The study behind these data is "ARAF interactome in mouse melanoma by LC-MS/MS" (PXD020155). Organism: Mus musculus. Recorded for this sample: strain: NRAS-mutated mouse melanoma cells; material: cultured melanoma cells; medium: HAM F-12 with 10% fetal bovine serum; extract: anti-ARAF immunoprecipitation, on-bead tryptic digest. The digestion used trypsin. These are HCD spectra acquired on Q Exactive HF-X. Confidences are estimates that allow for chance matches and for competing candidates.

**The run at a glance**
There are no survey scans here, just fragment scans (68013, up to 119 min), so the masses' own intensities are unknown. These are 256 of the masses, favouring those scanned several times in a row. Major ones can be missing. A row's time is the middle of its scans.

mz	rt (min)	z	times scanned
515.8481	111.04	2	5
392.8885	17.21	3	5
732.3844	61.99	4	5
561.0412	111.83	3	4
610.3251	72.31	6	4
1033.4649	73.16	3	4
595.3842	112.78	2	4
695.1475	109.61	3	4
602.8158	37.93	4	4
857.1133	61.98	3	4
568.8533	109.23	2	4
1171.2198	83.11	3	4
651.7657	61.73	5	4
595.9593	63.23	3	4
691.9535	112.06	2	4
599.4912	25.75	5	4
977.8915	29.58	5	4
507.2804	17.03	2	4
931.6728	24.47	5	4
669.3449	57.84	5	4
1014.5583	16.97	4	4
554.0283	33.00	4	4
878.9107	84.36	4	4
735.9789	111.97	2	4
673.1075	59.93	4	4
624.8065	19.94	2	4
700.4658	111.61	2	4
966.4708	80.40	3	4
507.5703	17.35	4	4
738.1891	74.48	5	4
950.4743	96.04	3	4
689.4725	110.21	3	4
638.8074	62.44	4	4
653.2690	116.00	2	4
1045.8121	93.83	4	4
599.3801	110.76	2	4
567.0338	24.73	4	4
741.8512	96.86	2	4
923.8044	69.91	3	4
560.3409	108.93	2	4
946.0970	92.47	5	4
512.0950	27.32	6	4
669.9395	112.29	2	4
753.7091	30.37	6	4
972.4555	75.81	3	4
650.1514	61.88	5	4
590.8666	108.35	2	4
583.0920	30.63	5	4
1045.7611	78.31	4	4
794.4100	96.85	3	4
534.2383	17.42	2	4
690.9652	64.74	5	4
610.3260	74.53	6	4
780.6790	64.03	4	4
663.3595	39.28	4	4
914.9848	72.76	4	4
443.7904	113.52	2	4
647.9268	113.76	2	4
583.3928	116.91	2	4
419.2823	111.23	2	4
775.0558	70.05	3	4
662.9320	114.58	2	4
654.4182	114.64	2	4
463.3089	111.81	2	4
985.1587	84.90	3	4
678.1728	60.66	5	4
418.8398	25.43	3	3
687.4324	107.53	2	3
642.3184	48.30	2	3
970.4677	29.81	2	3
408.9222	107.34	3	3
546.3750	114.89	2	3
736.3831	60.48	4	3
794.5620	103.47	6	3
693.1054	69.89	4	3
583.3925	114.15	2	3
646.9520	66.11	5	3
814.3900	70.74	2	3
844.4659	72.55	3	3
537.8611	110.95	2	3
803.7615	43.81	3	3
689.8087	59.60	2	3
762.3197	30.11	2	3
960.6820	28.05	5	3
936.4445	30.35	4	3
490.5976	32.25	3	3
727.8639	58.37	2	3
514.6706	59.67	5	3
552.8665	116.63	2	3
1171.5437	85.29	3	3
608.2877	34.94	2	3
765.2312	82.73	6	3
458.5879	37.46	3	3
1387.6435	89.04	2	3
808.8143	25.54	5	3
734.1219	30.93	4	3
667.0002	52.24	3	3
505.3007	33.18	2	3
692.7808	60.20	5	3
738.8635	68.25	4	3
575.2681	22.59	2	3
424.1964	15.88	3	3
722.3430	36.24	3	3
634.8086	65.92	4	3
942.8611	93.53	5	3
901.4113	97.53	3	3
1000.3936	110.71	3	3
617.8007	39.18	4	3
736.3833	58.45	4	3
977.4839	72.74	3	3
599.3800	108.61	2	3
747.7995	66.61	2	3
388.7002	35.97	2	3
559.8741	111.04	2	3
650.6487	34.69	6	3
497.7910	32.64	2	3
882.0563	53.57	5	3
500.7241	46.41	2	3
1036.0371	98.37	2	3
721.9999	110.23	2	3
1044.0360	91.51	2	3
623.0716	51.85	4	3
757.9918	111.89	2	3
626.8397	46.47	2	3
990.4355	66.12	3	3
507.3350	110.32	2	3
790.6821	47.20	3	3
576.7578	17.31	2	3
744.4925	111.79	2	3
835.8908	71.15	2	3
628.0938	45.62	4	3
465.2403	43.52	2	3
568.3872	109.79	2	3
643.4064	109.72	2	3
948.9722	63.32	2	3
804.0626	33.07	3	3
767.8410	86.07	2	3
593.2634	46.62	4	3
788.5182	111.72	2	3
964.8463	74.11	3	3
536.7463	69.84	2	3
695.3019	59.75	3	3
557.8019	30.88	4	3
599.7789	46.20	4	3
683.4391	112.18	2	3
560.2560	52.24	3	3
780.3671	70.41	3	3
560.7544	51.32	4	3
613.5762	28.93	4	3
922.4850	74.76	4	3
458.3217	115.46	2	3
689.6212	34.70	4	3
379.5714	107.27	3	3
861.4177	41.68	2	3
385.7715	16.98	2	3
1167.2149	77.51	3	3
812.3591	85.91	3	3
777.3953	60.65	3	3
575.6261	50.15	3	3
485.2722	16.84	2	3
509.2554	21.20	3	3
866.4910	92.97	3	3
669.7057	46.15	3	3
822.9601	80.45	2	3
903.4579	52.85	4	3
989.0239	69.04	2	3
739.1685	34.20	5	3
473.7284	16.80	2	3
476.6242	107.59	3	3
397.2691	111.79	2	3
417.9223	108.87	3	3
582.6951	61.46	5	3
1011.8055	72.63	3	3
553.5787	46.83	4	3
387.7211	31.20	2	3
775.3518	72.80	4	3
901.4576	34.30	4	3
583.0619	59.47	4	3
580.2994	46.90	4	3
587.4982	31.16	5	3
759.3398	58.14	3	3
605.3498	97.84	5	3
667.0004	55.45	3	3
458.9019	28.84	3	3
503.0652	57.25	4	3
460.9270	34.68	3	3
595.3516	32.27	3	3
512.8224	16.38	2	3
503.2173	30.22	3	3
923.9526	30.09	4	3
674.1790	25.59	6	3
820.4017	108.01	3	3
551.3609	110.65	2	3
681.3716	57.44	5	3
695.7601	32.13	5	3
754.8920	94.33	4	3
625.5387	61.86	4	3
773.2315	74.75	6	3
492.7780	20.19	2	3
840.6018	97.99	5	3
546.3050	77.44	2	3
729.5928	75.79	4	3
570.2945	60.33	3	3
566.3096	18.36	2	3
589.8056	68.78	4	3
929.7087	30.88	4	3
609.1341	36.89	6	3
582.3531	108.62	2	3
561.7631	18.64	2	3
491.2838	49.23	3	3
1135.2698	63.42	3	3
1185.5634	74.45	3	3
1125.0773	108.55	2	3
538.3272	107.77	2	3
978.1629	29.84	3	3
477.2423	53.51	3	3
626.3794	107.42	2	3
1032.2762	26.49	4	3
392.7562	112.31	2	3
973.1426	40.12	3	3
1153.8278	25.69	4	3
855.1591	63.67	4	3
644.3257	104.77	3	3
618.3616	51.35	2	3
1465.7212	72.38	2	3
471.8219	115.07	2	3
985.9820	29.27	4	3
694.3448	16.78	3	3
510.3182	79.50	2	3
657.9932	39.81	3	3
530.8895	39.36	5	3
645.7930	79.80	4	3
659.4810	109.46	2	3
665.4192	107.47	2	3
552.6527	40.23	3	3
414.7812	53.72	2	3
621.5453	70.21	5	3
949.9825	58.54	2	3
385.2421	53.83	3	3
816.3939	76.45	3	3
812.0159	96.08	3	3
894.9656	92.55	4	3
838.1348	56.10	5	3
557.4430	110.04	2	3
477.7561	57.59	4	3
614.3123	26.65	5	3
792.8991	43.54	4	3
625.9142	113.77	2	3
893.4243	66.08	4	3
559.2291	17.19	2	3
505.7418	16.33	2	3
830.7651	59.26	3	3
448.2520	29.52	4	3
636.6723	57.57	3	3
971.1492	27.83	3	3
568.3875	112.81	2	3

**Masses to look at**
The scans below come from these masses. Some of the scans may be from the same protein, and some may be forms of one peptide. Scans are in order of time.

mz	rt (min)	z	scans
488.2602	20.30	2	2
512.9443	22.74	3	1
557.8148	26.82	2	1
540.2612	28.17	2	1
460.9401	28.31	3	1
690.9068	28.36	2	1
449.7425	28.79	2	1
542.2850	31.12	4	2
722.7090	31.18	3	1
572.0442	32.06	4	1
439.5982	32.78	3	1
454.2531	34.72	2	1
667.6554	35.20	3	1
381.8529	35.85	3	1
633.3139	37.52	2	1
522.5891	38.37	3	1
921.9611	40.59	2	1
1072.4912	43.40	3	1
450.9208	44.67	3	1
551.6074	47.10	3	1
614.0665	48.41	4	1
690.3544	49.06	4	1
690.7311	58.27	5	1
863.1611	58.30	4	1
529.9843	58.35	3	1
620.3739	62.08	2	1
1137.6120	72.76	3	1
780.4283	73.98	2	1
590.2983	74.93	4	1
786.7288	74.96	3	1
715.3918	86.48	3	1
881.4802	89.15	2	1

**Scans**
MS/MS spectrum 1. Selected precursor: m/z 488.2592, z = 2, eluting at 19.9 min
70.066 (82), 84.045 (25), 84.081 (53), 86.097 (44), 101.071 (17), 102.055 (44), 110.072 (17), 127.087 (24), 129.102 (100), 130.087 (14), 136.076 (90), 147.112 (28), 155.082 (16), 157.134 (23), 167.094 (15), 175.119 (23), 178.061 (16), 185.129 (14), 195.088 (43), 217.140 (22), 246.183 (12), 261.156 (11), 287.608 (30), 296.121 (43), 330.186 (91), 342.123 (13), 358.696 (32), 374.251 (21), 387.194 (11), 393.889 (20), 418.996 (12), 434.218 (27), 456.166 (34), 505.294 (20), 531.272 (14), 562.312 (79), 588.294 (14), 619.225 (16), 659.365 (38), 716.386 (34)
Hits:
1. LAQTSDVNK (45%)
From: Rho GTPase-activating protein 17 (Arhgap17, Q3UIA2), if the peptide is right
Marked peaks: immonium Q-NH3 84.045; immonium K-NH3 84.081; immonium L/I 86.097; immonium Q 101.071; y1-H2O+ 129.102; y1-NH3+ 130.087; y1+ 147.112; a2+ 157.134; b2+ 185.129; y2+ 261.156; y7-H2O++ 387.194

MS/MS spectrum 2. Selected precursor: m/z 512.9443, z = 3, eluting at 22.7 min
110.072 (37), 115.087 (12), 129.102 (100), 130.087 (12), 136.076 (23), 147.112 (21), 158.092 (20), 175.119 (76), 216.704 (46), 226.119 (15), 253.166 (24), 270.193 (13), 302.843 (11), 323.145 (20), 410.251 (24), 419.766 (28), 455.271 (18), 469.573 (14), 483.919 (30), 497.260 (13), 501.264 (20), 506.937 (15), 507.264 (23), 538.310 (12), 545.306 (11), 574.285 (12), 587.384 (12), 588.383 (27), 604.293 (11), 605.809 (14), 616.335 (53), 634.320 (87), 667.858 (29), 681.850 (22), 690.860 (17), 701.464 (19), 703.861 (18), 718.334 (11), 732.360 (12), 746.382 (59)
Hits:
1. LRGPGGPR[Dimethyl]GGPSGGMR (40%)
From: Ras GTPase-activating protein-binding protein 1 (G3bp1, P97855), if the peptide is right
Marked peaks: y1-NH3+ 158.092; y1+ 175.119; b2-NH3+ 253.166; b2+ 270.193; b8++ 410.251; prec-H2O+++ 506.937; prec-NH3+++ 507.264; b6+ 538.310; y6+ 604.293; y13++ 605.809; b14++ 616.335; y14++ 634.320; b15++ 681.850; y15-NH3++ 703.861; y8+ 718.334

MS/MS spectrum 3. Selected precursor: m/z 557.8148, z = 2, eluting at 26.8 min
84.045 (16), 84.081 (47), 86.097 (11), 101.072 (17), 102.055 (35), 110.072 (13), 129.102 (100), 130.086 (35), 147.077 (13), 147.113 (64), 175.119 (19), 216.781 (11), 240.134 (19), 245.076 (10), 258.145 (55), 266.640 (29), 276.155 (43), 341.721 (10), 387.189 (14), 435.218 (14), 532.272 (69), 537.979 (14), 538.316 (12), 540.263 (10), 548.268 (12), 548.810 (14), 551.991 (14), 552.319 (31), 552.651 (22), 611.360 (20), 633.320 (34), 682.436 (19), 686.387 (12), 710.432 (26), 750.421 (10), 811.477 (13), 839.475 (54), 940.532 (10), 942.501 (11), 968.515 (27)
Hits:
1. GAVRLNVEEK (90%)
From: Ras GTPase-activating protein-binding protein 1 (G3bp1, P97855)
Marked peaks: immonium E-H2O 84.045; immonium K-NH3 84.081; immonium L/I 86.097; a2+ 101.072; immonium E 102.055; y1-H2O+ 129.102; y1-NH3+ 130.086; y1+ 147.113; y2-H2O+ 258.145; y2+ 276.155; y3-H2O+ 387.189; prec-H2O++ 548.810; b6+ 611.360; a7+ 682.436; b7+ 710.432; a8+ 811.477; b8+ 839.475; b9+ 968.515
Likely co-fragmented peptide: SSQVRPVSTVTPGSSGK, charge 3, m/z 558.63; its peaks: y5+ 435.218; y6+ 532.272; y7+ 633.320; b9+ 942.501

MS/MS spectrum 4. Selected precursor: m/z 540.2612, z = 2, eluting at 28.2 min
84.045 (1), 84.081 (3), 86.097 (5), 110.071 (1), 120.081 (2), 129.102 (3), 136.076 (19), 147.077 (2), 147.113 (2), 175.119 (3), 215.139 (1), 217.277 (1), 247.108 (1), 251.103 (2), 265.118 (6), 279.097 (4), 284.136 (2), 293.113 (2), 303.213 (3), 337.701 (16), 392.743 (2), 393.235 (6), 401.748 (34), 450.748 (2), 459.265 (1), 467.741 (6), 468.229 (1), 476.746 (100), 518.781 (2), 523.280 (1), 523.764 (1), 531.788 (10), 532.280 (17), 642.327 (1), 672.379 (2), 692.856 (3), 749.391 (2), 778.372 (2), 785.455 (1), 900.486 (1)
Hits:
1. EYFEKVHQ (90%)
From: Thioredoxin-dependent peroxide reductase, mitochondrial (Prdx3, P20108)
Marked peaks: immonium E-H2O 84.045; immonium K-NH3 84.081; immonium H 110.071; immonium F 120.081; immonium Y 136.076; y1+ 147.077; a2+ 265.118; y2+ 284.136; b2+ 293.113; b6-H2O+ 778.372

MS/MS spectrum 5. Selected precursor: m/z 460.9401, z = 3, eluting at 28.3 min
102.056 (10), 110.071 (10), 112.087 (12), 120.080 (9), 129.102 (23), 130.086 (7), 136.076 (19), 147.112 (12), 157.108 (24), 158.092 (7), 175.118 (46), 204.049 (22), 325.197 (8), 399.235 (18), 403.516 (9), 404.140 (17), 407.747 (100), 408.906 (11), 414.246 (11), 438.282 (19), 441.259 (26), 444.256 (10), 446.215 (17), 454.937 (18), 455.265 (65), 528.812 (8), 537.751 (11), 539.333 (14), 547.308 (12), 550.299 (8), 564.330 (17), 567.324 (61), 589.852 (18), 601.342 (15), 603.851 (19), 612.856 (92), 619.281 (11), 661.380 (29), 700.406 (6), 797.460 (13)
Hits:
1. RPALEPVRSSLR (99%)
From: ARF GTPase-activating protein GIT1 (Git1, Q68FF6)
Marked peaks: immonium E 102.056; immonium R-NH3 112.087; y1-H2O+ 157.108; y1-NH3+ 158.092; y1+ 175.118; b3+ 325.197; y7-NH3++ 399.235; y7++ 407.747; y11+++ 408.906; b4+ 438.282; y4-H2O+ 444.256; prec-H2O+++ 454.937; prec-NH3+++ 455.265; y9++ 528.812; a5+ 539.333; b10++ 547.308; b5-NH3+ 550.299; y10++ 564.330; b5+ 567.324; y5-NH3+ 601.342; b11++ 603.851; y11++ 612.856; y6-NH3+ 700.406; y7-NH3+ 797.460

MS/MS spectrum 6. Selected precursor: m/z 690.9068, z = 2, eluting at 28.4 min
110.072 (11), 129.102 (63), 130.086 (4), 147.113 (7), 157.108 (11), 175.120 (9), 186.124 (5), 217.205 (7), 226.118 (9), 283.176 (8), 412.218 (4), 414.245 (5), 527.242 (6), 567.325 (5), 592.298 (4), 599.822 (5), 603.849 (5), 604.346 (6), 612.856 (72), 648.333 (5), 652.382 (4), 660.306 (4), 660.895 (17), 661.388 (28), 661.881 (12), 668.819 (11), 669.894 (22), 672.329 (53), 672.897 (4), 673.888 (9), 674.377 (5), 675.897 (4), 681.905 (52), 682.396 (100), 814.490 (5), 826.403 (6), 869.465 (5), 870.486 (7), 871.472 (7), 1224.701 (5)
The same neutral mass as scan 5, in a different charge state and at about the same time. Shared peaks include scan 5's b5+, b11++, y1+ and y11++.
Hits:
1. RPALEPVRSSLR (90%)
From: ARF GTPase-activating protein GIT1 (Git1, Q68FF6)
Marked peaks: y1-H2O+ 157.108; y1+ 175.120; b5+ 567.325; b11++ 603.849; y11-NH3++ 604.346; y11++ 612.856; prec-H2O++ 681.905; prec-NH3++ 682.396; y7+ 814.490; y11+ 1224.701

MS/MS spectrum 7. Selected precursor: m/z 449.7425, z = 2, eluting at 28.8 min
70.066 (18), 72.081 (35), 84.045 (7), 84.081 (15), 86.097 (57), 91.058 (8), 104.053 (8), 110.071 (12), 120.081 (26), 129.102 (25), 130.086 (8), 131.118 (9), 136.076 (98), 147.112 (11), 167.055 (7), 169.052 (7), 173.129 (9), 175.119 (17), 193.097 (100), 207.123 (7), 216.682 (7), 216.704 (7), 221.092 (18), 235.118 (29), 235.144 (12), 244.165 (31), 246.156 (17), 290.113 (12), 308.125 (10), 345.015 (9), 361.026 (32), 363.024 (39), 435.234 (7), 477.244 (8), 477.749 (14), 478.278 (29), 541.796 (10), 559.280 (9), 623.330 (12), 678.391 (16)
Hits:
1. GYSLPHPK (98%)
From: Protein PRRC2B (Prrc2b, Q7TPM1)
Marked peaks: immonium P 70.066; immonium K-NH3 84.081; immonium L/I 86.097; immonium H 110.071; y1-H2O+ 129.102; y1-NH3+ 130.086; immonium Y 136.076; y1+ 147.112; a2+ 193.097; internal-PH-CO 207.123; b2+ 221.092; internal-PH 235.118; y2+ 244.165; b3-H2O+ 290.113; b3+ 308.125; internal-SLPH 435.234; y4+ 478.278; y6+ 678.391

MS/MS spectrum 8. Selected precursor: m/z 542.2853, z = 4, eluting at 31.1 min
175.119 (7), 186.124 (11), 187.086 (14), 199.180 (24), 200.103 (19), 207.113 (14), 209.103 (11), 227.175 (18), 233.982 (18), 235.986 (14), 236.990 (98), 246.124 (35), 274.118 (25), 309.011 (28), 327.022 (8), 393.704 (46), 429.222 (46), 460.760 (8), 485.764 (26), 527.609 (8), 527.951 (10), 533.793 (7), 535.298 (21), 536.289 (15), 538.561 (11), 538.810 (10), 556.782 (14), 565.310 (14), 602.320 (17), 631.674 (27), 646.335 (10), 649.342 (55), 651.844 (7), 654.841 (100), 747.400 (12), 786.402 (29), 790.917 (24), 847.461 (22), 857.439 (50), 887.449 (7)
Hits:
1. SWAQLSGKPVGHEGGLRGSSR (90%)
From: Protein PRRC2B (Prrc2b, Q7TPM1)
Marked peaks: y1+ 175.119; a2+ 246.124; b2+ 274.118; y16+++ 527.609; y11++ 556.782; y17+++ 565.310; y19+++ 631.674; y13-NH3++ 646.335; y13++ 654.841; y15++ 747.400; y16++ 790.917; y17++ 847.461

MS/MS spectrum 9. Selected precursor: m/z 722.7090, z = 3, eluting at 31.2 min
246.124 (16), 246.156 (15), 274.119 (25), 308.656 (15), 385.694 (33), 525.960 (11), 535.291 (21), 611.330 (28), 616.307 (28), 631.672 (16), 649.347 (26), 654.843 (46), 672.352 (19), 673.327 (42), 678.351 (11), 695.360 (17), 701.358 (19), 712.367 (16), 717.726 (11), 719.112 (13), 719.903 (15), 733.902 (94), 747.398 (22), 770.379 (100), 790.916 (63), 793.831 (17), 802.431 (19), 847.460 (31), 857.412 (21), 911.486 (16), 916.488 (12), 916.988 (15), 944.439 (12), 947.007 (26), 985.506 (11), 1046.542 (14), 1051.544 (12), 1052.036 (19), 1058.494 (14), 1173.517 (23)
Same neutral mass as scan 8, in a different charge state and at about the same time. Recurring here: scan 8's b2+, y13++, y15++, y16++, y17++ and y19+++.
Hits:
1. SWAQLSGKPVGHEGGLRGSSR (90%)
From: Protein PRRC2B (Prrc2b, Q7TPM1)
Marked peaks: a2+ 246.124; b2+ 274.119; y19+++ 631.672; y13++ 654.843; b6+ 673.327; y15++ 747.398; y16++ 790.916; y17++ 847.460; y18++ 911.486; y19++ 947.007
Likely co-fragmented peptide: GGRPGLSSLPPRGPHHLDNSSPGPGSEAR, charge 4, m/z 723.12; its peaks: y2+ 246.156; y6+ 616.307; y8+ 770.379; y9+ 857.412; y10+ 944.439; y11+ 1058.494; y12+ 1173.517

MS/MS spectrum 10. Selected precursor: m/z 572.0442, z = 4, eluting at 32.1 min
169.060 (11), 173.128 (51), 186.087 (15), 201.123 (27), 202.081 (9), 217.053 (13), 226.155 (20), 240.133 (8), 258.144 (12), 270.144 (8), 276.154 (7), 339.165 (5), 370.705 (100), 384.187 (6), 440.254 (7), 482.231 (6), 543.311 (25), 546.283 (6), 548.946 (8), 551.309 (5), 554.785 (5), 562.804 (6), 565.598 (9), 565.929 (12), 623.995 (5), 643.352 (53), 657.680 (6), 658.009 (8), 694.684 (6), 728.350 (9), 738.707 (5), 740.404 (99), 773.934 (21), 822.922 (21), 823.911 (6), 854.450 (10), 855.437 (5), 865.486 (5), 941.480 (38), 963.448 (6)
Hits:
1. ANETPKPVEKEVPRS[Phospho]PGIEK (90%)
From: Protein PRRC2B (Prrc2b, Q7TPM1)
Marked peaks: b2-NH3+ 169.060; b2+ 186.087; y2-H2O+ 258.144; y2+ 276.154; y8++ 482.231; y5+ 543.311; y14+++ 548.946; y16+++ 623.995; y17+++ 657.680; y17+++ iso1 658.009; y19+++ 738.707; y14-H3PO4++ 773.934; y14++ 822.922; y8-H3PO4+ 865.486; y8+ 963.448

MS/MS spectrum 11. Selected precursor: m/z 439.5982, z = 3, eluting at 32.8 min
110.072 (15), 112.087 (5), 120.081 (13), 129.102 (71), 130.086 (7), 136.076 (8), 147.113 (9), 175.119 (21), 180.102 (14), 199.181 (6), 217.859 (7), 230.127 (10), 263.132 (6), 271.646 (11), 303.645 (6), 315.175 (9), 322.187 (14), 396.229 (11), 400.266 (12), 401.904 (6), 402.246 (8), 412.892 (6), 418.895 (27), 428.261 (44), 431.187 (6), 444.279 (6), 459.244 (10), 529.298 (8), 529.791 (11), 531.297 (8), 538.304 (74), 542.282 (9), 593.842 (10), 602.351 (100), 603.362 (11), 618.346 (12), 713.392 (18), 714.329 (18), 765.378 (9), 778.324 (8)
Hits:
1. IKQRLFENLR (99%)
From: Histone deacetylase 1 (Hdac1, O09106) (or a close relative)
Marked peaks: immonium R-NH3 112.087; immonium F 120.081; y1+ 175.119; y6++ 396.229; y9+++ 401.904; y3+ 402.246; y8-H2O++ 529.298; y8-NH3++ 529.791; y8++ 538.304; y9-NH3++ 593.842; y9++ 602.351

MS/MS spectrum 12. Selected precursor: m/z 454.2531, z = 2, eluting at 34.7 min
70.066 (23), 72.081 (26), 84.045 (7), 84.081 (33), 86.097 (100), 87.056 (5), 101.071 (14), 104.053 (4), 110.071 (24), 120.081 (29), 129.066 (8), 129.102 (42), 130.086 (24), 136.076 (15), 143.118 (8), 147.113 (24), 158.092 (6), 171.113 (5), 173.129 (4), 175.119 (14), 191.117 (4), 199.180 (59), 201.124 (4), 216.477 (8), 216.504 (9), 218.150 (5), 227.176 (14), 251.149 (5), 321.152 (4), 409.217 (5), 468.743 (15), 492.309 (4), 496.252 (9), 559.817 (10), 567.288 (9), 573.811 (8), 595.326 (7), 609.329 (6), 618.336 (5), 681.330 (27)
Hits:
1. LLNASAYR (99%)
From: ARF GTPase-activating protein GIT1 (Git1, Q68FF6)
Marked peaks: immonium L/I 86.097; immonium N 87.056; immonium Y 136.076; y1-NH3+ 158.092; y1+ 175.119; a2+ 199.180; b2+ 227.176; y2-NH3+ 321.152; y3+ 409.217; y4+ 496.252; y5+ 567.288; y6+ 681.330

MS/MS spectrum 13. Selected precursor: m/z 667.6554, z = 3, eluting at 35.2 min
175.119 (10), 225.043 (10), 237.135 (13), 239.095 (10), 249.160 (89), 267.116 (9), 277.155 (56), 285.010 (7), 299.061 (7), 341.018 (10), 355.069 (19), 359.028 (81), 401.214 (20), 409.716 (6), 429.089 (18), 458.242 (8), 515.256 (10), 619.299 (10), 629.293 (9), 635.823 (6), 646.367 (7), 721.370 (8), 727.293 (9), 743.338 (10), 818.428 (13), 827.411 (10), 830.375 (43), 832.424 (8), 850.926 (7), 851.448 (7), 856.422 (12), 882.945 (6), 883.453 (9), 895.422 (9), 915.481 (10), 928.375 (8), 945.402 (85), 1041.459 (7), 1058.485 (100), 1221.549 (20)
Hits:
1. M[Oxidation]QHWQPVYPPPSHPQR (90%)
From: Protein PRRC2B (Prrc2b, Q7TPM1)
Marked peaks: y1+ 175.119; y7++ 409.716; y8++ 458.242; y6+ 721.370; b5+ 727.293; y7+ 818.428; y8+ 915.481

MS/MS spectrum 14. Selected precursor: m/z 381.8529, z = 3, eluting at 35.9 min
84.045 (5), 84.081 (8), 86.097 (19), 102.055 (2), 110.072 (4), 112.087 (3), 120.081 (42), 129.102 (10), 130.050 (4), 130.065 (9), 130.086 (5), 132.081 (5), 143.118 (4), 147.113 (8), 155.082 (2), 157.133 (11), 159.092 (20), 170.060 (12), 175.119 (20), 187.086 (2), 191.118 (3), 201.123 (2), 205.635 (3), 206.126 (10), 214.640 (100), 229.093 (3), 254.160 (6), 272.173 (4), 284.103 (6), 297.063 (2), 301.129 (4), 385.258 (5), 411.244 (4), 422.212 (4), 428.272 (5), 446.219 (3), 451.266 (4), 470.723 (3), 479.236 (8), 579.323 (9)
Hits:
1. WNNWDPRR (99%)
From: Protein PRRC2B (Prrc2b, Q7TPM1)
Marked peaks: immonium R-NH3 112.087; immonium W 159.092; y1+ 175.119; y3-NH3++ 206.126; y3++ 214.640; internal-NN 229.093; internal-PR 254.160; b2-NH3+ 284.103; b2+ 301.129; y3-NH3+ 411.244; y6++ 422.212; y3+ 428.272; y7-NH3++ 470.723; y7++ 479.236

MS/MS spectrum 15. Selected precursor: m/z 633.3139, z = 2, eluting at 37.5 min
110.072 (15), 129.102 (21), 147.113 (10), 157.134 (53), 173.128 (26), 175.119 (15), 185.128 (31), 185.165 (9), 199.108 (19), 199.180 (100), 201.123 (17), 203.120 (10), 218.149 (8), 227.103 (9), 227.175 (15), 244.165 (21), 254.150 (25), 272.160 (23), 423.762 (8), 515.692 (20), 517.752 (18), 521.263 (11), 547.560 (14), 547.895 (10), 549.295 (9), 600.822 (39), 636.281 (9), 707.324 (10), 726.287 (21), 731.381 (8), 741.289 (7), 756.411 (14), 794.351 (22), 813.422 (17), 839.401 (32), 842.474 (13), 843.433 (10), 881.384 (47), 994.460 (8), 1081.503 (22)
Hits:
1. ALSLSSADSTDAK (99%)
From: Protein PRRC2B (Prrc2b, Q7TPM1)
Marked peaks: y1-H2O+ 129.102; y1+ 147.113; a2+ 157.134; b2+ 185.128; y2-NH3+ 201.123; y2+ 218.149; a3+ 244.165; b3-H2O+ 254.150; b3+ 272.160; y6+ 636.281; y7+ 707.324; y8+ 794.351; y9+ 881.384; y10+ 994.460; y11+ 1081.503

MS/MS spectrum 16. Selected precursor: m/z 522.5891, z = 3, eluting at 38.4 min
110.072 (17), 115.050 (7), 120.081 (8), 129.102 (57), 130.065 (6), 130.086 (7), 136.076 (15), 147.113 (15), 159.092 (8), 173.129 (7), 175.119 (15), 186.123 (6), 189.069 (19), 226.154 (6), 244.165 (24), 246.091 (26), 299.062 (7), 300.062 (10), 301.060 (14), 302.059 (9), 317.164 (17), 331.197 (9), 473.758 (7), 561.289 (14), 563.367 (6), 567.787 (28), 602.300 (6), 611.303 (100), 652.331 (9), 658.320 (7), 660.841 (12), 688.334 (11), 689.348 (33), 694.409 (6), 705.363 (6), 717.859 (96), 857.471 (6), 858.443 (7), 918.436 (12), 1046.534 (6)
Hits:
1. MGGVSGMAGLGSTRER (99%)
From: Mediator of RNA polymerase II transcription subunit 4 (Med4, Q9CQA5)
Marked peaks: internal-GG 115.050; y1+ 175.119; b2+ 189.069; b3+ 246.091; y9++ 473.758; y11++ 567.787; y12-H2O++ 602.300; y12++ 611.303; y13-NH3++ 652.331; y13++ 660.841; y6-NH3+ 688.334; y14++ 689.348; y6+ 705.363; y15++ 717.859; y8-NH3+ 858.443

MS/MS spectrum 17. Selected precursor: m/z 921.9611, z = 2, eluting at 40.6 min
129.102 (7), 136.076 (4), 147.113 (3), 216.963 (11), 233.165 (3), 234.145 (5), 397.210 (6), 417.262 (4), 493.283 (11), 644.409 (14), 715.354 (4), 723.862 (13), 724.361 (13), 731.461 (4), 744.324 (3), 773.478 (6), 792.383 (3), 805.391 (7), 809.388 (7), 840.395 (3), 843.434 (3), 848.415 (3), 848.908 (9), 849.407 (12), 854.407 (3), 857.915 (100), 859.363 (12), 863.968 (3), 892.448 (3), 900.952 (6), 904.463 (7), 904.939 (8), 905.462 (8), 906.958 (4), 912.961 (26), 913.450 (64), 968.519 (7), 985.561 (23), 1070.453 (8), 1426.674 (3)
Hits:
1. FLRSIRPDNMSEYSK (99%)
From: Histone deacetylase 1 (Hdac1, O09106) (or a close relative)
Marked peaks: y1-H2O+ 129.102; immonium Y 136.076; y1+ 147.113; a2+ 233.165; y2+ 234.145; y3+ 397.210; b3+ 417.262; b8++ 493.283; b12-NH3++ 715.354; b12++ 723.862; b12++ iso1 724.361; y6+ 744.324; b6+ 773.478; b13++ 805.391; b14-NH3++ 840.395; y14++ 848.415; b14++ 848.908; b14++ iso1 849.407; prec-H2O++ 912.961; prec-NH3++ 913.450; b8-NH3+ 968.519; b8+ 985.561; y9+ 1070.453; y12+ 1426.674

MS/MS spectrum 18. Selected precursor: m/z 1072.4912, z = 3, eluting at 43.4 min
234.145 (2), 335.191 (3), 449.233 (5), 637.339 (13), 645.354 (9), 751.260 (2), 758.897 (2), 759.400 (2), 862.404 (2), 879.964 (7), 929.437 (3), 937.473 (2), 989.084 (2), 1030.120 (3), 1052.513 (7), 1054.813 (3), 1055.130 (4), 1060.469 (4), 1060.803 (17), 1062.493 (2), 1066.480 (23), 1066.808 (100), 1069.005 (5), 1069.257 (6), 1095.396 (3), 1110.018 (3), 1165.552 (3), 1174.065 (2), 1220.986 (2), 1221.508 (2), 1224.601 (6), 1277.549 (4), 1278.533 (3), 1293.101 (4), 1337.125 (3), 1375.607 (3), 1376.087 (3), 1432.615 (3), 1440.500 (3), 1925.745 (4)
Hits:
1. QGEDNSHTQDTEDLEKDTREELPVNTSK (90%)
From: Protein LYRIC (Mtdh, Q80WJ7)
Marked peaks: y2+ 234.145; y3+ 335.191; y4+ 449.233; y11++ 637.339; y6+ 645.354; b7-NH3+ 751.260; y13++ 758.897; y13++ iso1 759.400; y15++ 879.964; y16++ 937.473; y18++ 1052.513; prec-H2O+++ 1066.480; prec-NH3+++ 1066.808; b10-NH3+ 1095.396; y19++ 1110.018; y20-NH3++ 1165.552; y20++ 1174.065; b21-NH3++ 1220.986; y21++ 1224.601; b22-NH3++ 1277.549; y22++ 1293.101; b24-NH3++ 1375.607; b25-NH3++ 1432.615; b13-NH3+ 1440.500; b17-NH3+ 1925.745

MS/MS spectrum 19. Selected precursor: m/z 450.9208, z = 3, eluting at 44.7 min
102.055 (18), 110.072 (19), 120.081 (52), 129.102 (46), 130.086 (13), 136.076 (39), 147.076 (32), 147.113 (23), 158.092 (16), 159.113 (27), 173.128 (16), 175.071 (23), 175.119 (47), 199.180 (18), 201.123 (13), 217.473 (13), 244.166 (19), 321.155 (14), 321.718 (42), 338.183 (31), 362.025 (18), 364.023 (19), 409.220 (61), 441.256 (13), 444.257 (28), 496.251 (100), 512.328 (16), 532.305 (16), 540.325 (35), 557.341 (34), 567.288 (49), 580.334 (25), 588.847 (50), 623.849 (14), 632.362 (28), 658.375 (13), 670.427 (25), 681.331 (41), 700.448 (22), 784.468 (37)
Against scan 12, the neutral mass is about 443.25 Da heavier. Recurring here: scan 12's y1+, y3+, y4+, y5+ and y6+. Shifted by that mass: that scan's b2+ to 670.427 (b6+ here).
Hits:
1. SSLRLLNASAYR (99%)
From: ARF GTPase-activating protein GIT1 (Git1, Q68FF6)
Marked peaks: immonium Y 136.076; a2+ 147.076; y1-NH3+ 158.092; internal-SL-CO 173.128; b2+ 175.071; y1+ 175.119; internal-SL 201.123; y2-NH3+ 321.155; y2+ 338.183; y3+ 409.220; b4+ 444.257; y4+ 496.251; y9++ 532.305; b5+ 557.341; y5+ 567.288; y10-NH3++ 580.334; y10++ 588.847; y11-NH3++ 623.849; y11++ 632.362; b6+ 670.427; y6+ 681.331; b7+ 784.468

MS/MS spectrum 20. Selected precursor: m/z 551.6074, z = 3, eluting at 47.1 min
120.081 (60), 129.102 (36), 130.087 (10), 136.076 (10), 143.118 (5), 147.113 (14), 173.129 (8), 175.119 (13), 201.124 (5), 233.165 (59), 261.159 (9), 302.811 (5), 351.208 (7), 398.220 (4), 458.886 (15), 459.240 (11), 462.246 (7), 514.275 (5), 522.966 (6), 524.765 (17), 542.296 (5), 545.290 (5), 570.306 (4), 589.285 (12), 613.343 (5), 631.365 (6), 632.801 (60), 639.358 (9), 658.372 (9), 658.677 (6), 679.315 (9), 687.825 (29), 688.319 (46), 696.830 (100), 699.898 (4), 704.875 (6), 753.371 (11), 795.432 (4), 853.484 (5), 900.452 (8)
Hits:
1. FIQSEMSEAVERAR (99%)
From: Protein PRRC2B (Prrc2b, Q7TPM1)
Marked peaks: immonium F 120.081; y1+ 175.119; a2+ 233.165; b2+ 261.159; y6++ 351.208; y8++ 459.240; y4-NH3+ 514.275; y9++ 524.765; y10++ 589.285; y5-NH3+ 613.343; y11++ 632.801; y12-H2O++ 687.825; y12-NH3++ 688.319; y12++ 696.830; y13++ 753.371; y8-NH3+ 900.452

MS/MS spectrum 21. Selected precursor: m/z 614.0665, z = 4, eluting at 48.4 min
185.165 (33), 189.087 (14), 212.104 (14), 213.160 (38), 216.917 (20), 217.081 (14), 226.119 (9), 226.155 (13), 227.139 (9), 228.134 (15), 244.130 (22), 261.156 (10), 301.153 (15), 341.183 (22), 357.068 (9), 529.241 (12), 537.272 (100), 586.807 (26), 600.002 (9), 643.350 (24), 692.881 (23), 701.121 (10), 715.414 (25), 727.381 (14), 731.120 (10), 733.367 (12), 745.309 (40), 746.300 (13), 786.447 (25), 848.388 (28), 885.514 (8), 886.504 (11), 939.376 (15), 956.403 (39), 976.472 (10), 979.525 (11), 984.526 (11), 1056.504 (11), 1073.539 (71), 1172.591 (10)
Hits:
1. SENKGNDPNIVIVPKDGTGWANK (99%)
From: Protein PRRC2B (Prrc2b, Q7TPM1)
Marked peaks: internal-IV-CO 185.165; a2+ 189.087; internal-PN 212.104; internal-IV 213.160; b2+ 217.081; internal-PK 226.155; internal-NI 228.134; y2-NH3+ 244.130; y2+ 261.156; internal-KDG 301.153; internal-PKD 341.183; y10++ 537.272; y11++ 586.807; y12++ 643.350; y13++ 692.881; y7+ 733.367; b7+ 745.309; y8+ 848.388; b9-NH3+ 939.376; b9+ 956.403; y9+ 976.472; y10-NH3+ 1056.504; y10+ 1073.539; y11+ 1172.591

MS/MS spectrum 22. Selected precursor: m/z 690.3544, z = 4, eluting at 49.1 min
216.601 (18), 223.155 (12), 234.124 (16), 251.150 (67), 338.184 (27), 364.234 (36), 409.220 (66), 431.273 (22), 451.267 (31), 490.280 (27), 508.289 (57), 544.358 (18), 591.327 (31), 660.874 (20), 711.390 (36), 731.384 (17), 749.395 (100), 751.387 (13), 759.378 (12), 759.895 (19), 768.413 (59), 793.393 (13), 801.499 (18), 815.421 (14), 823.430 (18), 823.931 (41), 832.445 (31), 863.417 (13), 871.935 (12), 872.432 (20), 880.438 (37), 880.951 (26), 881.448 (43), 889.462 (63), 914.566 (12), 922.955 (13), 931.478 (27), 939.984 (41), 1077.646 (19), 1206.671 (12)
Hits:
1. LHISPSNMTNQNTNEYLEKIKQR (99%)
From: Histone deacetylase 1 (Hdac1, O09106)
Marked peaks: a2+ 223.155; b2+ 251.150; internal-HIS 338.184; b3+ 364.234; y3+ 431.273; b4+ 451.267; y4+ 544.358; y10++ 660.874; y11++ 711.390; b7-H2O+ 731.384; b7+ 749.395; y12-NH3++ 759.895; y12++ 768.413; y6+ 801.499; y13-H2O++ 823.430; y13-NH3++ 823.931; y13++ 832.445; b8-NH3+ 863.417; b8+ 880.438; y14-NH3++ 880.951; y14-NH3++ iso1 881.448; y14++ 889.462; y7+ 914.566; y15-NH3++ 931.478; y15++ 939.984; y8+ 1077.646; y9+ 1206.671

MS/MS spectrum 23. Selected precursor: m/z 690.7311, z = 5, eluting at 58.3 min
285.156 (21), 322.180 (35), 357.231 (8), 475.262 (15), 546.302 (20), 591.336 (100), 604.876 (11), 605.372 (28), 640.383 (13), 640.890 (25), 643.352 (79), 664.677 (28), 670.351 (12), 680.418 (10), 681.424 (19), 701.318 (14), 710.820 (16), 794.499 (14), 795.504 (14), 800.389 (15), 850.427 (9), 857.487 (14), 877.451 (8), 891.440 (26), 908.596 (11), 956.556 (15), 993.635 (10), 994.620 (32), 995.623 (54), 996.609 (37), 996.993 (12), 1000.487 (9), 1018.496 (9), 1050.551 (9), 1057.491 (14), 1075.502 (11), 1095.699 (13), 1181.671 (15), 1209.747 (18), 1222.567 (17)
Hits:
1. SENRVDVTSSFPMTETVHHSPAYSFPAATQR (90%)
From: DISP complex protein LRCH3 (Lrch3, Q8BVU0)
Marked peaks: y6++ 322.180; y4+ 475.262; y5+ 546.302; y6+ 643.352; b6+ 701.318; b7+ 800.389; y8+ 877.451; y18++ 1000.487; b10-H2O+ 1057.491; b10+ 1075.502; b11+ 1222.567

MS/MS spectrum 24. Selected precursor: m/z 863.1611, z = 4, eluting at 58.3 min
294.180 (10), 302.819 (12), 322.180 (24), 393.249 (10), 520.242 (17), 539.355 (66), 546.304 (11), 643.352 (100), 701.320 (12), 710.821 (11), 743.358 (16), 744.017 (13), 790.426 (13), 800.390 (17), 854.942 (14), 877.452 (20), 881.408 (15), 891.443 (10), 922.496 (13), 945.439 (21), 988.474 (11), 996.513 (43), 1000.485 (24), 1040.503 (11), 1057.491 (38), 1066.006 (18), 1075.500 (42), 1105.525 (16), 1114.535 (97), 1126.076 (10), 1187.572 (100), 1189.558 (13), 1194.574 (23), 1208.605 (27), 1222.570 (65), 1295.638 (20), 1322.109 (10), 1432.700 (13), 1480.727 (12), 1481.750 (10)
Same neutral mass as scan 23, in a different charge state and at about the same time. The peaks in common include scan 23's b7+, b10+, b11+, y5+, y6+, y6++, y8+ and y18++.
Hits:
1. SENRVDVTSSFPMTETVHHSPAYSFPAATQR (99%)
From: DISP complex protein LRCH3 (Lrch3, Q8BVU0)
Marked peaks: y6++ 322.180; y5+ 546.304; y6+ 643.352; b6+ 701.320; y20+++ 743.358; y7+ 790.426; b7+ 800.390; y8+ 877.452; b9+ 988.474; y18++ 1000.485; b10-H2O+ 1057.491; y19++ 1066.006; b10+ 1075.500; y20-H2O++ 1105.525; y20++ 1114.535; a11+ 1194.574; y11+ 1208.605; b11+ 1222.570; y12+ 1295.638; y13+ 1432.700

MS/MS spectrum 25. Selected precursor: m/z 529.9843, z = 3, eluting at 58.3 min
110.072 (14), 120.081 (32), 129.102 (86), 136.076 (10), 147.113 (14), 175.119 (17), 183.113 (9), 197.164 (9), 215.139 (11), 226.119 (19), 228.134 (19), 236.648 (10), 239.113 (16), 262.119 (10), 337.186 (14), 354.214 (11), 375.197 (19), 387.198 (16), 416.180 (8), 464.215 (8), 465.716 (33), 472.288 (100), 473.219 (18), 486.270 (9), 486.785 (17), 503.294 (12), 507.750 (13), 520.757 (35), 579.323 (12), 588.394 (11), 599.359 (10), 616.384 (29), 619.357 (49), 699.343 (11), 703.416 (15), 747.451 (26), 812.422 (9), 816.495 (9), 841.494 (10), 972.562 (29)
Hits:
1. KLNFLPQKFPSLR (99%)
From: Ribosome biogenesis protein BOP1 (Bop1, P97452)
Marked peaks: immonium F 120.081; y1+ 175.119; internal-PQ 226.119; y4-NH3++ 228.134; y4++ 236.648; internal-NF 262.119; internal-PQK 354.214; y4+ 472.288; b4-NH3+ 486.270; y8++ 486.785; b4+ 503.294; b5-NH3+ 599.359; b5+ 616.384; y5+ 619.357; y6+ 747.451; b7+ 841.494; y8+ 972.562

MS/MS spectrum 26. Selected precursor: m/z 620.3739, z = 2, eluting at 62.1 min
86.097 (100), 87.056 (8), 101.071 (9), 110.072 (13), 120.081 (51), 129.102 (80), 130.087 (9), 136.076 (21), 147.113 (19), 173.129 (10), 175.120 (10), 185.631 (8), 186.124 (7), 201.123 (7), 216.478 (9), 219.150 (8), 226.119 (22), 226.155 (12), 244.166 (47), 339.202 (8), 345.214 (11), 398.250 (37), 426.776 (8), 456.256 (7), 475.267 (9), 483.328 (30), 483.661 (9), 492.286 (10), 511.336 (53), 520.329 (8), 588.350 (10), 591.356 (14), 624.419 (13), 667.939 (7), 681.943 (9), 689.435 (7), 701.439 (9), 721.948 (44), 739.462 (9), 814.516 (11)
Hits:
1. ISPQLLLATQR (99%)
From: Metal transporter CNNM3 (Cnnm3, Q32NY4)
Marked peaks: immonium L/I 86.097; immonium Q 101.071; a2+ 173.129; y1+ 175.120; b2+ 201.123; internal-PQL 339.202; y4+ 475.267; y9++ 520.329; y5+ 588.350; y6+ 701.439; y7+ 814.516

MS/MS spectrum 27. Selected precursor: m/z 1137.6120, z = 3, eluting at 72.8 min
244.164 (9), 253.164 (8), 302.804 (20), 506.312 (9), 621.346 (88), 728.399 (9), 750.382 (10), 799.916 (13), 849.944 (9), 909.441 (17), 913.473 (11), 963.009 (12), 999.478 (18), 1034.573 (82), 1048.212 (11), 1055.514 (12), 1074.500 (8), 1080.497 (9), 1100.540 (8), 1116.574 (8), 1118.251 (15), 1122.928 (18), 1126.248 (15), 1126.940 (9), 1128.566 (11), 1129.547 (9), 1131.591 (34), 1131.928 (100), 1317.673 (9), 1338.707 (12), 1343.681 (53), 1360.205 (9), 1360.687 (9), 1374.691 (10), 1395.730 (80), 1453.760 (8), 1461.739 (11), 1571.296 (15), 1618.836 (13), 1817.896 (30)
Hits:
1. IRHVDAHATLNDGVVVQVMGLLSNNNQALRR (90%)
From: Ras GTPase-activating protein-binding protein 1 (G3bp1, P97855)
Marked peaks: b2-NH3+ 253.164; b4+ 506.312; b5+ 621.346; b14++ 750.382; b15++ 799.916; b17++ 913.473; b18++ 963.009; y19++ 1034.573; y9-NH3+ 1055.514; prec-H2O+++ 1131.591; prec-NH3+++ 1131.928; y12-NH3+ 1338.707; b12+ 1343.681; y25++ 1360.205; y26++ 1395.730; y29++ 1571.296; b30++ 1618.836

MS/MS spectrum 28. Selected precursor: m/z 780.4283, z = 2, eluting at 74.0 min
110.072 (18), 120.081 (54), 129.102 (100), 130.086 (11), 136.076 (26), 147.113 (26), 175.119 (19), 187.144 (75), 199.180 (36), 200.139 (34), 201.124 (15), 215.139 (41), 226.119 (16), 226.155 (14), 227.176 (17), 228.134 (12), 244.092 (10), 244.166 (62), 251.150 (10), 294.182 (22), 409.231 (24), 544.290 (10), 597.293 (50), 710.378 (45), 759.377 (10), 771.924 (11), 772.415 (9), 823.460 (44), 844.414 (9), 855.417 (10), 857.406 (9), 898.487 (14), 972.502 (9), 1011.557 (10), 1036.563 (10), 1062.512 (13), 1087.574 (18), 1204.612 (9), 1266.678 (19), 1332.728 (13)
Hits:
1. NIQELLRAAQEFK (90%)
From: ARF GTPase-activating protein GIT1 (Git1, Q68FF6)
Marked peaks: immonium F 120.081; y1-H2O+ 129.102; y1-NH3+ 130.086; y1+ 147.113; a2+ 200.139; b2+ 228.134; y2+ 294.182; prec-NH3++ 771.924; b11+ 1266.678; y11+ 1332.728
Likely co-fragmented peptide: TIIDKSSEMGIENVILGMPHR, charge 3, m/z 780.74; its peaks: y1+ 175.119; b2+ 215.139; y3+ 409.231; y5+ 597.293; y6+ 710.378; y7+ 823.460; b10+ 1062.512

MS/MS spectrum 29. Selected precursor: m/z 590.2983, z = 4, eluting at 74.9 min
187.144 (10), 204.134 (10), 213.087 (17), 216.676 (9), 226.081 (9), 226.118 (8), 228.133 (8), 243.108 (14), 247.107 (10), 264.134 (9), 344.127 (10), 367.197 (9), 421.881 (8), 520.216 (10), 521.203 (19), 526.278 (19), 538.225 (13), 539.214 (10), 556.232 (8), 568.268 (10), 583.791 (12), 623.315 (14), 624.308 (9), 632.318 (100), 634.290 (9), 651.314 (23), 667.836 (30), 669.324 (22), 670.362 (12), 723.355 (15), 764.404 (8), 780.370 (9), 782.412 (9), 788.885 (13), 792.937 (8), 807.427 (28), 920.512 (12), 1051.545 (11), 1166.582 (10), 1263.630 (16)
Hits:
1. QYYTLLNQAPDMLHRFYGK (99%)
From: Ras GTPase-activating protein-binding protein 1 (G3bp1, P97855)
Marked peaks: y2+ 204.134; internal-PD 213.087; internal-LN 228.133; internal-NQ 243.108; a2+ 264.134; internal-PDM 344.127; y3+ 367.197; y10+++ 421.881; y8++ 526.278; b4-H2O+ 538.225; b4-NH3+ 539.214; y9++ 583.791; y10-H2O++ 623.315; y10++ 632.318; b5-H2O+ 651.314; y11++ 667.836; b5+ 669.324; y5+ 670.362; y12-NH3++ 723.355; b6-H2O+ 764.404; y13-NH3++ 780.370; b6+ 782.412; y13++ 788.885; y6+ 807.427; y7+ 920.512; y8+ 1051.545; y9+ 1166.582; y10+ 1263.630

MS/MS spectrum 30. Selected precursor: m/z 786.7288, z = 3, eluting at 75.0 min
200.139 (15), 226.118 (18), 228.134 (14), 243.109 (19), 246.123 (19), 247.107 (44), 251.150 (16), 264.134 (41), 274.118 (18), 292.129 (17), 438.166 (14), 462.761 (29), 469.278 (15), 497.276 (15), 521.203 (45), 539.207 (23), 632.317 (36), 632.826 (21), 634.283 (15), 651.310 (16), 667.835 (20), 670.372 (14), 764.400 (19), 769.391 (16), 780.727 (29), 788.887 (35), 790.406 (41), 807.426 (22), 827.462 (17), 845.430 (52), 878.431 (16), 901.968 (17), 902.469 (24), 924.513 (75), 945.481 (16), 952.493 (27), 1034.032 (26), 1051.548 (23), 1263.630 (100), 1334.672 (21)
Same neutral mass as scan 29, in a different charge state and at about the same time. The peaks in common include scan 29's y5+, y6+, y8+, y10+, y10++, y11++ and y13++.
Hits:
1. QYYTLLNQAPDMLHRFYGK (99%)
From: Ras GTPase-activating protein-binding protein 1 (G3bp1, P97855)
Marked peaks: internal-LN-CO 200.139; internal-LN 228.134; internal-NQ 243.109; internal-LH 251.150; a2+ 264.134; b2-H2O+ 274.118; b2+ 292.129; b3-NH3+ 438.166; internal-LLNQ 469.278; b4-NH3+ 539.207; y10++ 632.317; b5-H2O+ 651.310; y11++ 667.835; y5+ 670.372; b6-H2O+ 764.400; prec-H2O+++ 780.727; y13++ 788.887; y6-NH3+ 790.406; y6+ 807.426; y14++ 845.430; b7-H2O+ 878.431; y15++ 901.968; y15++ iso1 902.469; y16++ 952.493; y17++ 1034.032; y8+ 1051.548; y10+ 1263.630; y11+ 1334.672

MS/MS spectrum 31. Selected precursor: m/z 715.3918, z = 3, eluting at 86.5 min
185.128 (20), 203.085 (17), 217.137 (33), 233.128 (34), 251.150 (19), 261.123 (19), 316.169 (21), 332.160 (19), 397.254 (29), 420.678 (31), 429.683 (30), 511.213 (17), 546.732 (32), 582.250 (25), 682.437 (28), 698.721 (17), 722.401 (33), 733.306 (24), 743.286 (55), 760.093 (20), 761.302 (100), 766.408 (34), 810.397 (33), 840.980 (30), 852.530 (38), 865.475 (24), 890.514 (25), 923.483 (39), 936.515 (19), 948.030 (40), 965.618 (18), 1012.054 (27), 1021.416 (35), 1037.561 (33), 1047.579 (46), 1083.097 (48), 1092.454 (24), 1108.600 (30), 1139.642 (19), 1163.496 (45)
Hits:
1. [Gln->pyro-Glu]-QLKEAEQILATAVYQAKEK (90%)
From: Mediator of RNA polymerase II transcription subunit 4 (Med4, Q9CQA5)
Marked peaks: y6+ 766.408; b7+ 810.397; y7+ 865.475; b8+ 923.483; y8+ 936.515; y9+ 1037.561; y10+ 1108.600

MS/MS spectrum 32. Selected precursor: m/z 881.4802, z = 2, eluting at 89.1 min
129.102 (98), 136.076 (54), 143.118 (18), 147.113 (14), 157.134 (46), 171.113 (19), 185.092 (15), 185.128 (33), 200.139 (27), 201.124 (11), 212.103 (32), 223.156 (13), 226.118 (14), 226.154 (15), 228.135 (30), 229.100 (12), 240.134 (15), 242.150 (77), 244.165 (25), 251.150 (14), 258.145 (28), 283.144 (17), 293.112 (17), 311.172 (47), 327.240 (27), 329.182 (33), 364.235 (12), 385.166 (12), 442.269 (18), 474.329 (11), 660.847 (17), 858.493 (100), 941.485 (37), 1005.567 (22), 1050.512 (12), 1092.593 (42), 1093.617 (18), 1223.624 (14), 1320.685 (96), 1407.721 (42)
Hits:
1. AIGLSPMSFPTADLTLK (99%)
From: Protein PRRC2B (Prrc2b, Q7TPM1)
Marked peaks: y1-H2O+ 129.102; internal-IG-CO 143.118; y1+ 147.113; a2+ 157.134; internal-IG 171.113; internal-SP 185.092; b2+ 185.128; internal-LS 201.124; internal-PM 229.100; internal-GLS-H2O 240.134; b3+ 242.150; internal-GLS 258.145; b5+ 442.269; y4+ 474.329; y12++ 660.847; y8+ 858.493; y9+ 1005.567; y10+ 1092.593; y11+ 1223.624; y12+ 1320.685; y13+ 1407.721

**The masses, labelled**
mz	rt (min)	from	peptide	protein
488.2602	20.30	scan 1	LAQTSDVNK (only a guess)	Arhgap17, if the peptide is right
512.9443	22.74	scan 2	LRGPGGPR[Dimethyl]GGPSGGMR (only a guess)	G3bp1, if the peptide is right
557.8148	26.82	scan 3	GAVRLNVEEK	G3bp1
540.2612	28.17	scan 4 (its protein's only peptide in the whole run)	EYFEKVHQ	Prdx3 (rests on one peptide)
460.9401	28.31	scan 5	RPALEPVRSSLR	Git1
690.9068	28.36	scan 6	RPALEPVRSSLR	Git1
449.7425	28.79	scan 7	GYSLPHPK	Prrc2b
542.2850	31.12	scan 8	SWAQLSGKPVGHEGGLRGSSR	Prrc2b
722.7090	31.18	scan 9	SWAQLSGKPVGHEGGLRGSSR	Prrc2b
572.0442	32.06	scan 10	ANETPKPVEKEVPRS[Phospho]PGIEK	Prrc2b
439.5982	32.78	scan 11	IKQRLFENLR	Hdac1 (or a close relative)
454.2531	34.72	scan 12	LLNASAYR	Git1
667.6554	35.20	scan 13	M[Oxidation]QHWQPVYPPPSHPQR	Prrc2b
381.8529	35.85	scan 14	WNNWDPRR	Prrc2b
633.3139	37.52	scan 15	ALSLSSADSTDAK	Prrc2b
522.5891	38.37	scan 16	MGGVSGMAGLGSTRER	Med4
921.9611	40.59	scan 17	FLRSIRPDNMSEYSK	Hdac1 (or a close relative)
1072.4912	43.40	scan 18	QGEDNSHTQDTEDLEKDTREELPVNTSK	Mtdh
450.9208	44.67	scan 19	SSLRLLNASAYR	Git1
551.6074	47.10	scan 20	FIQSEMSEAVERAR	Prrc2b
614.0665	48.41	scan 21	SENKGNDPNIVIVPKDGTGWANK	Prrc2b
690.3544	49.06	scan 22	LHISPSNMTNQNTNEYLEKIKQR	Hdac1
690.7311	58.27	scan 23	SENRVDVTSSFPMTETVHHSPAYSFPAATQR	Lrch3
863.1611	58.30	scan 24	SENRVDVTSSFPMTETVHHSPAYSFPAATQR	Lrch3
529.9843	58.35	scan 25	KLNFLPQKFPSLR	Bop1
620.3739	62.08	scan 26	ISPQLLLATQR	Cnnm3
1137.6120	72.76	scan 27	IRHVDAHATLNDGVVVQVMGLLSNNNQALRR	G3bp1
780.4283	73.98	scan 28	NIQELLRAAQEFK	Git1
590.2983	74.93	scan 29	QYYTLLNQAPDMLHRFYGK	G3bp1
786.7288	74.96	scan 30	QYYTLLNQAPDMLHRFYGK	G3bp1
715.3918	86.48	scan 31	[Gln->pyro-Glu]-QLKEAEQILATAVYQAKEK	Med4
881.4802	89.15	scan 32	AIGLSPMSFPTADLTLK	Prrc2b

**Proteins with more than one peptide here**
- Scans 3, 27, 29 and 30: 3 peptides of Ras GTPase-activating protein-binding protein 1 (G3bp1, P97855). These scans cover residues 18-36, 77-107 and 402-411 of its 465 residues. Scan 2 may belong here too.
- Scans 5, 6, 12, 19 and 28: 4 peptides of ARF GTPase-activating protein GIT1 (Git1, Q68FF6). These scans cover residues 664-676 and 701-720 of its 770 residues.
- Scans 7, 8, 9, 10, 13, 14, 15, 20, 21 and 32: 9 peptides of Protein PRRC2B (Prrc2b, Q7TPM1). These scans cover residues 68-90, 143-163, 403-410, 413-425, 493-506, 541-560, 660-675, 773-780 and 1155-1171 of its 1486 residues.
- Scans 11, 17 and 22: 3 peptides of Histone deacetylase 1 (Hdac1, O09106). These scans cover residues 75-89 and 343-371 of its 482 residues. 2 of the peptides could also come from a close relative.
- Scans 16 and 31: 2 peptides of Mediator of RNA polymerase II transcription subunit 4 (Med4, Q9CQA5). These scans cover residues 14-29 and 113-131 of its 270 residues.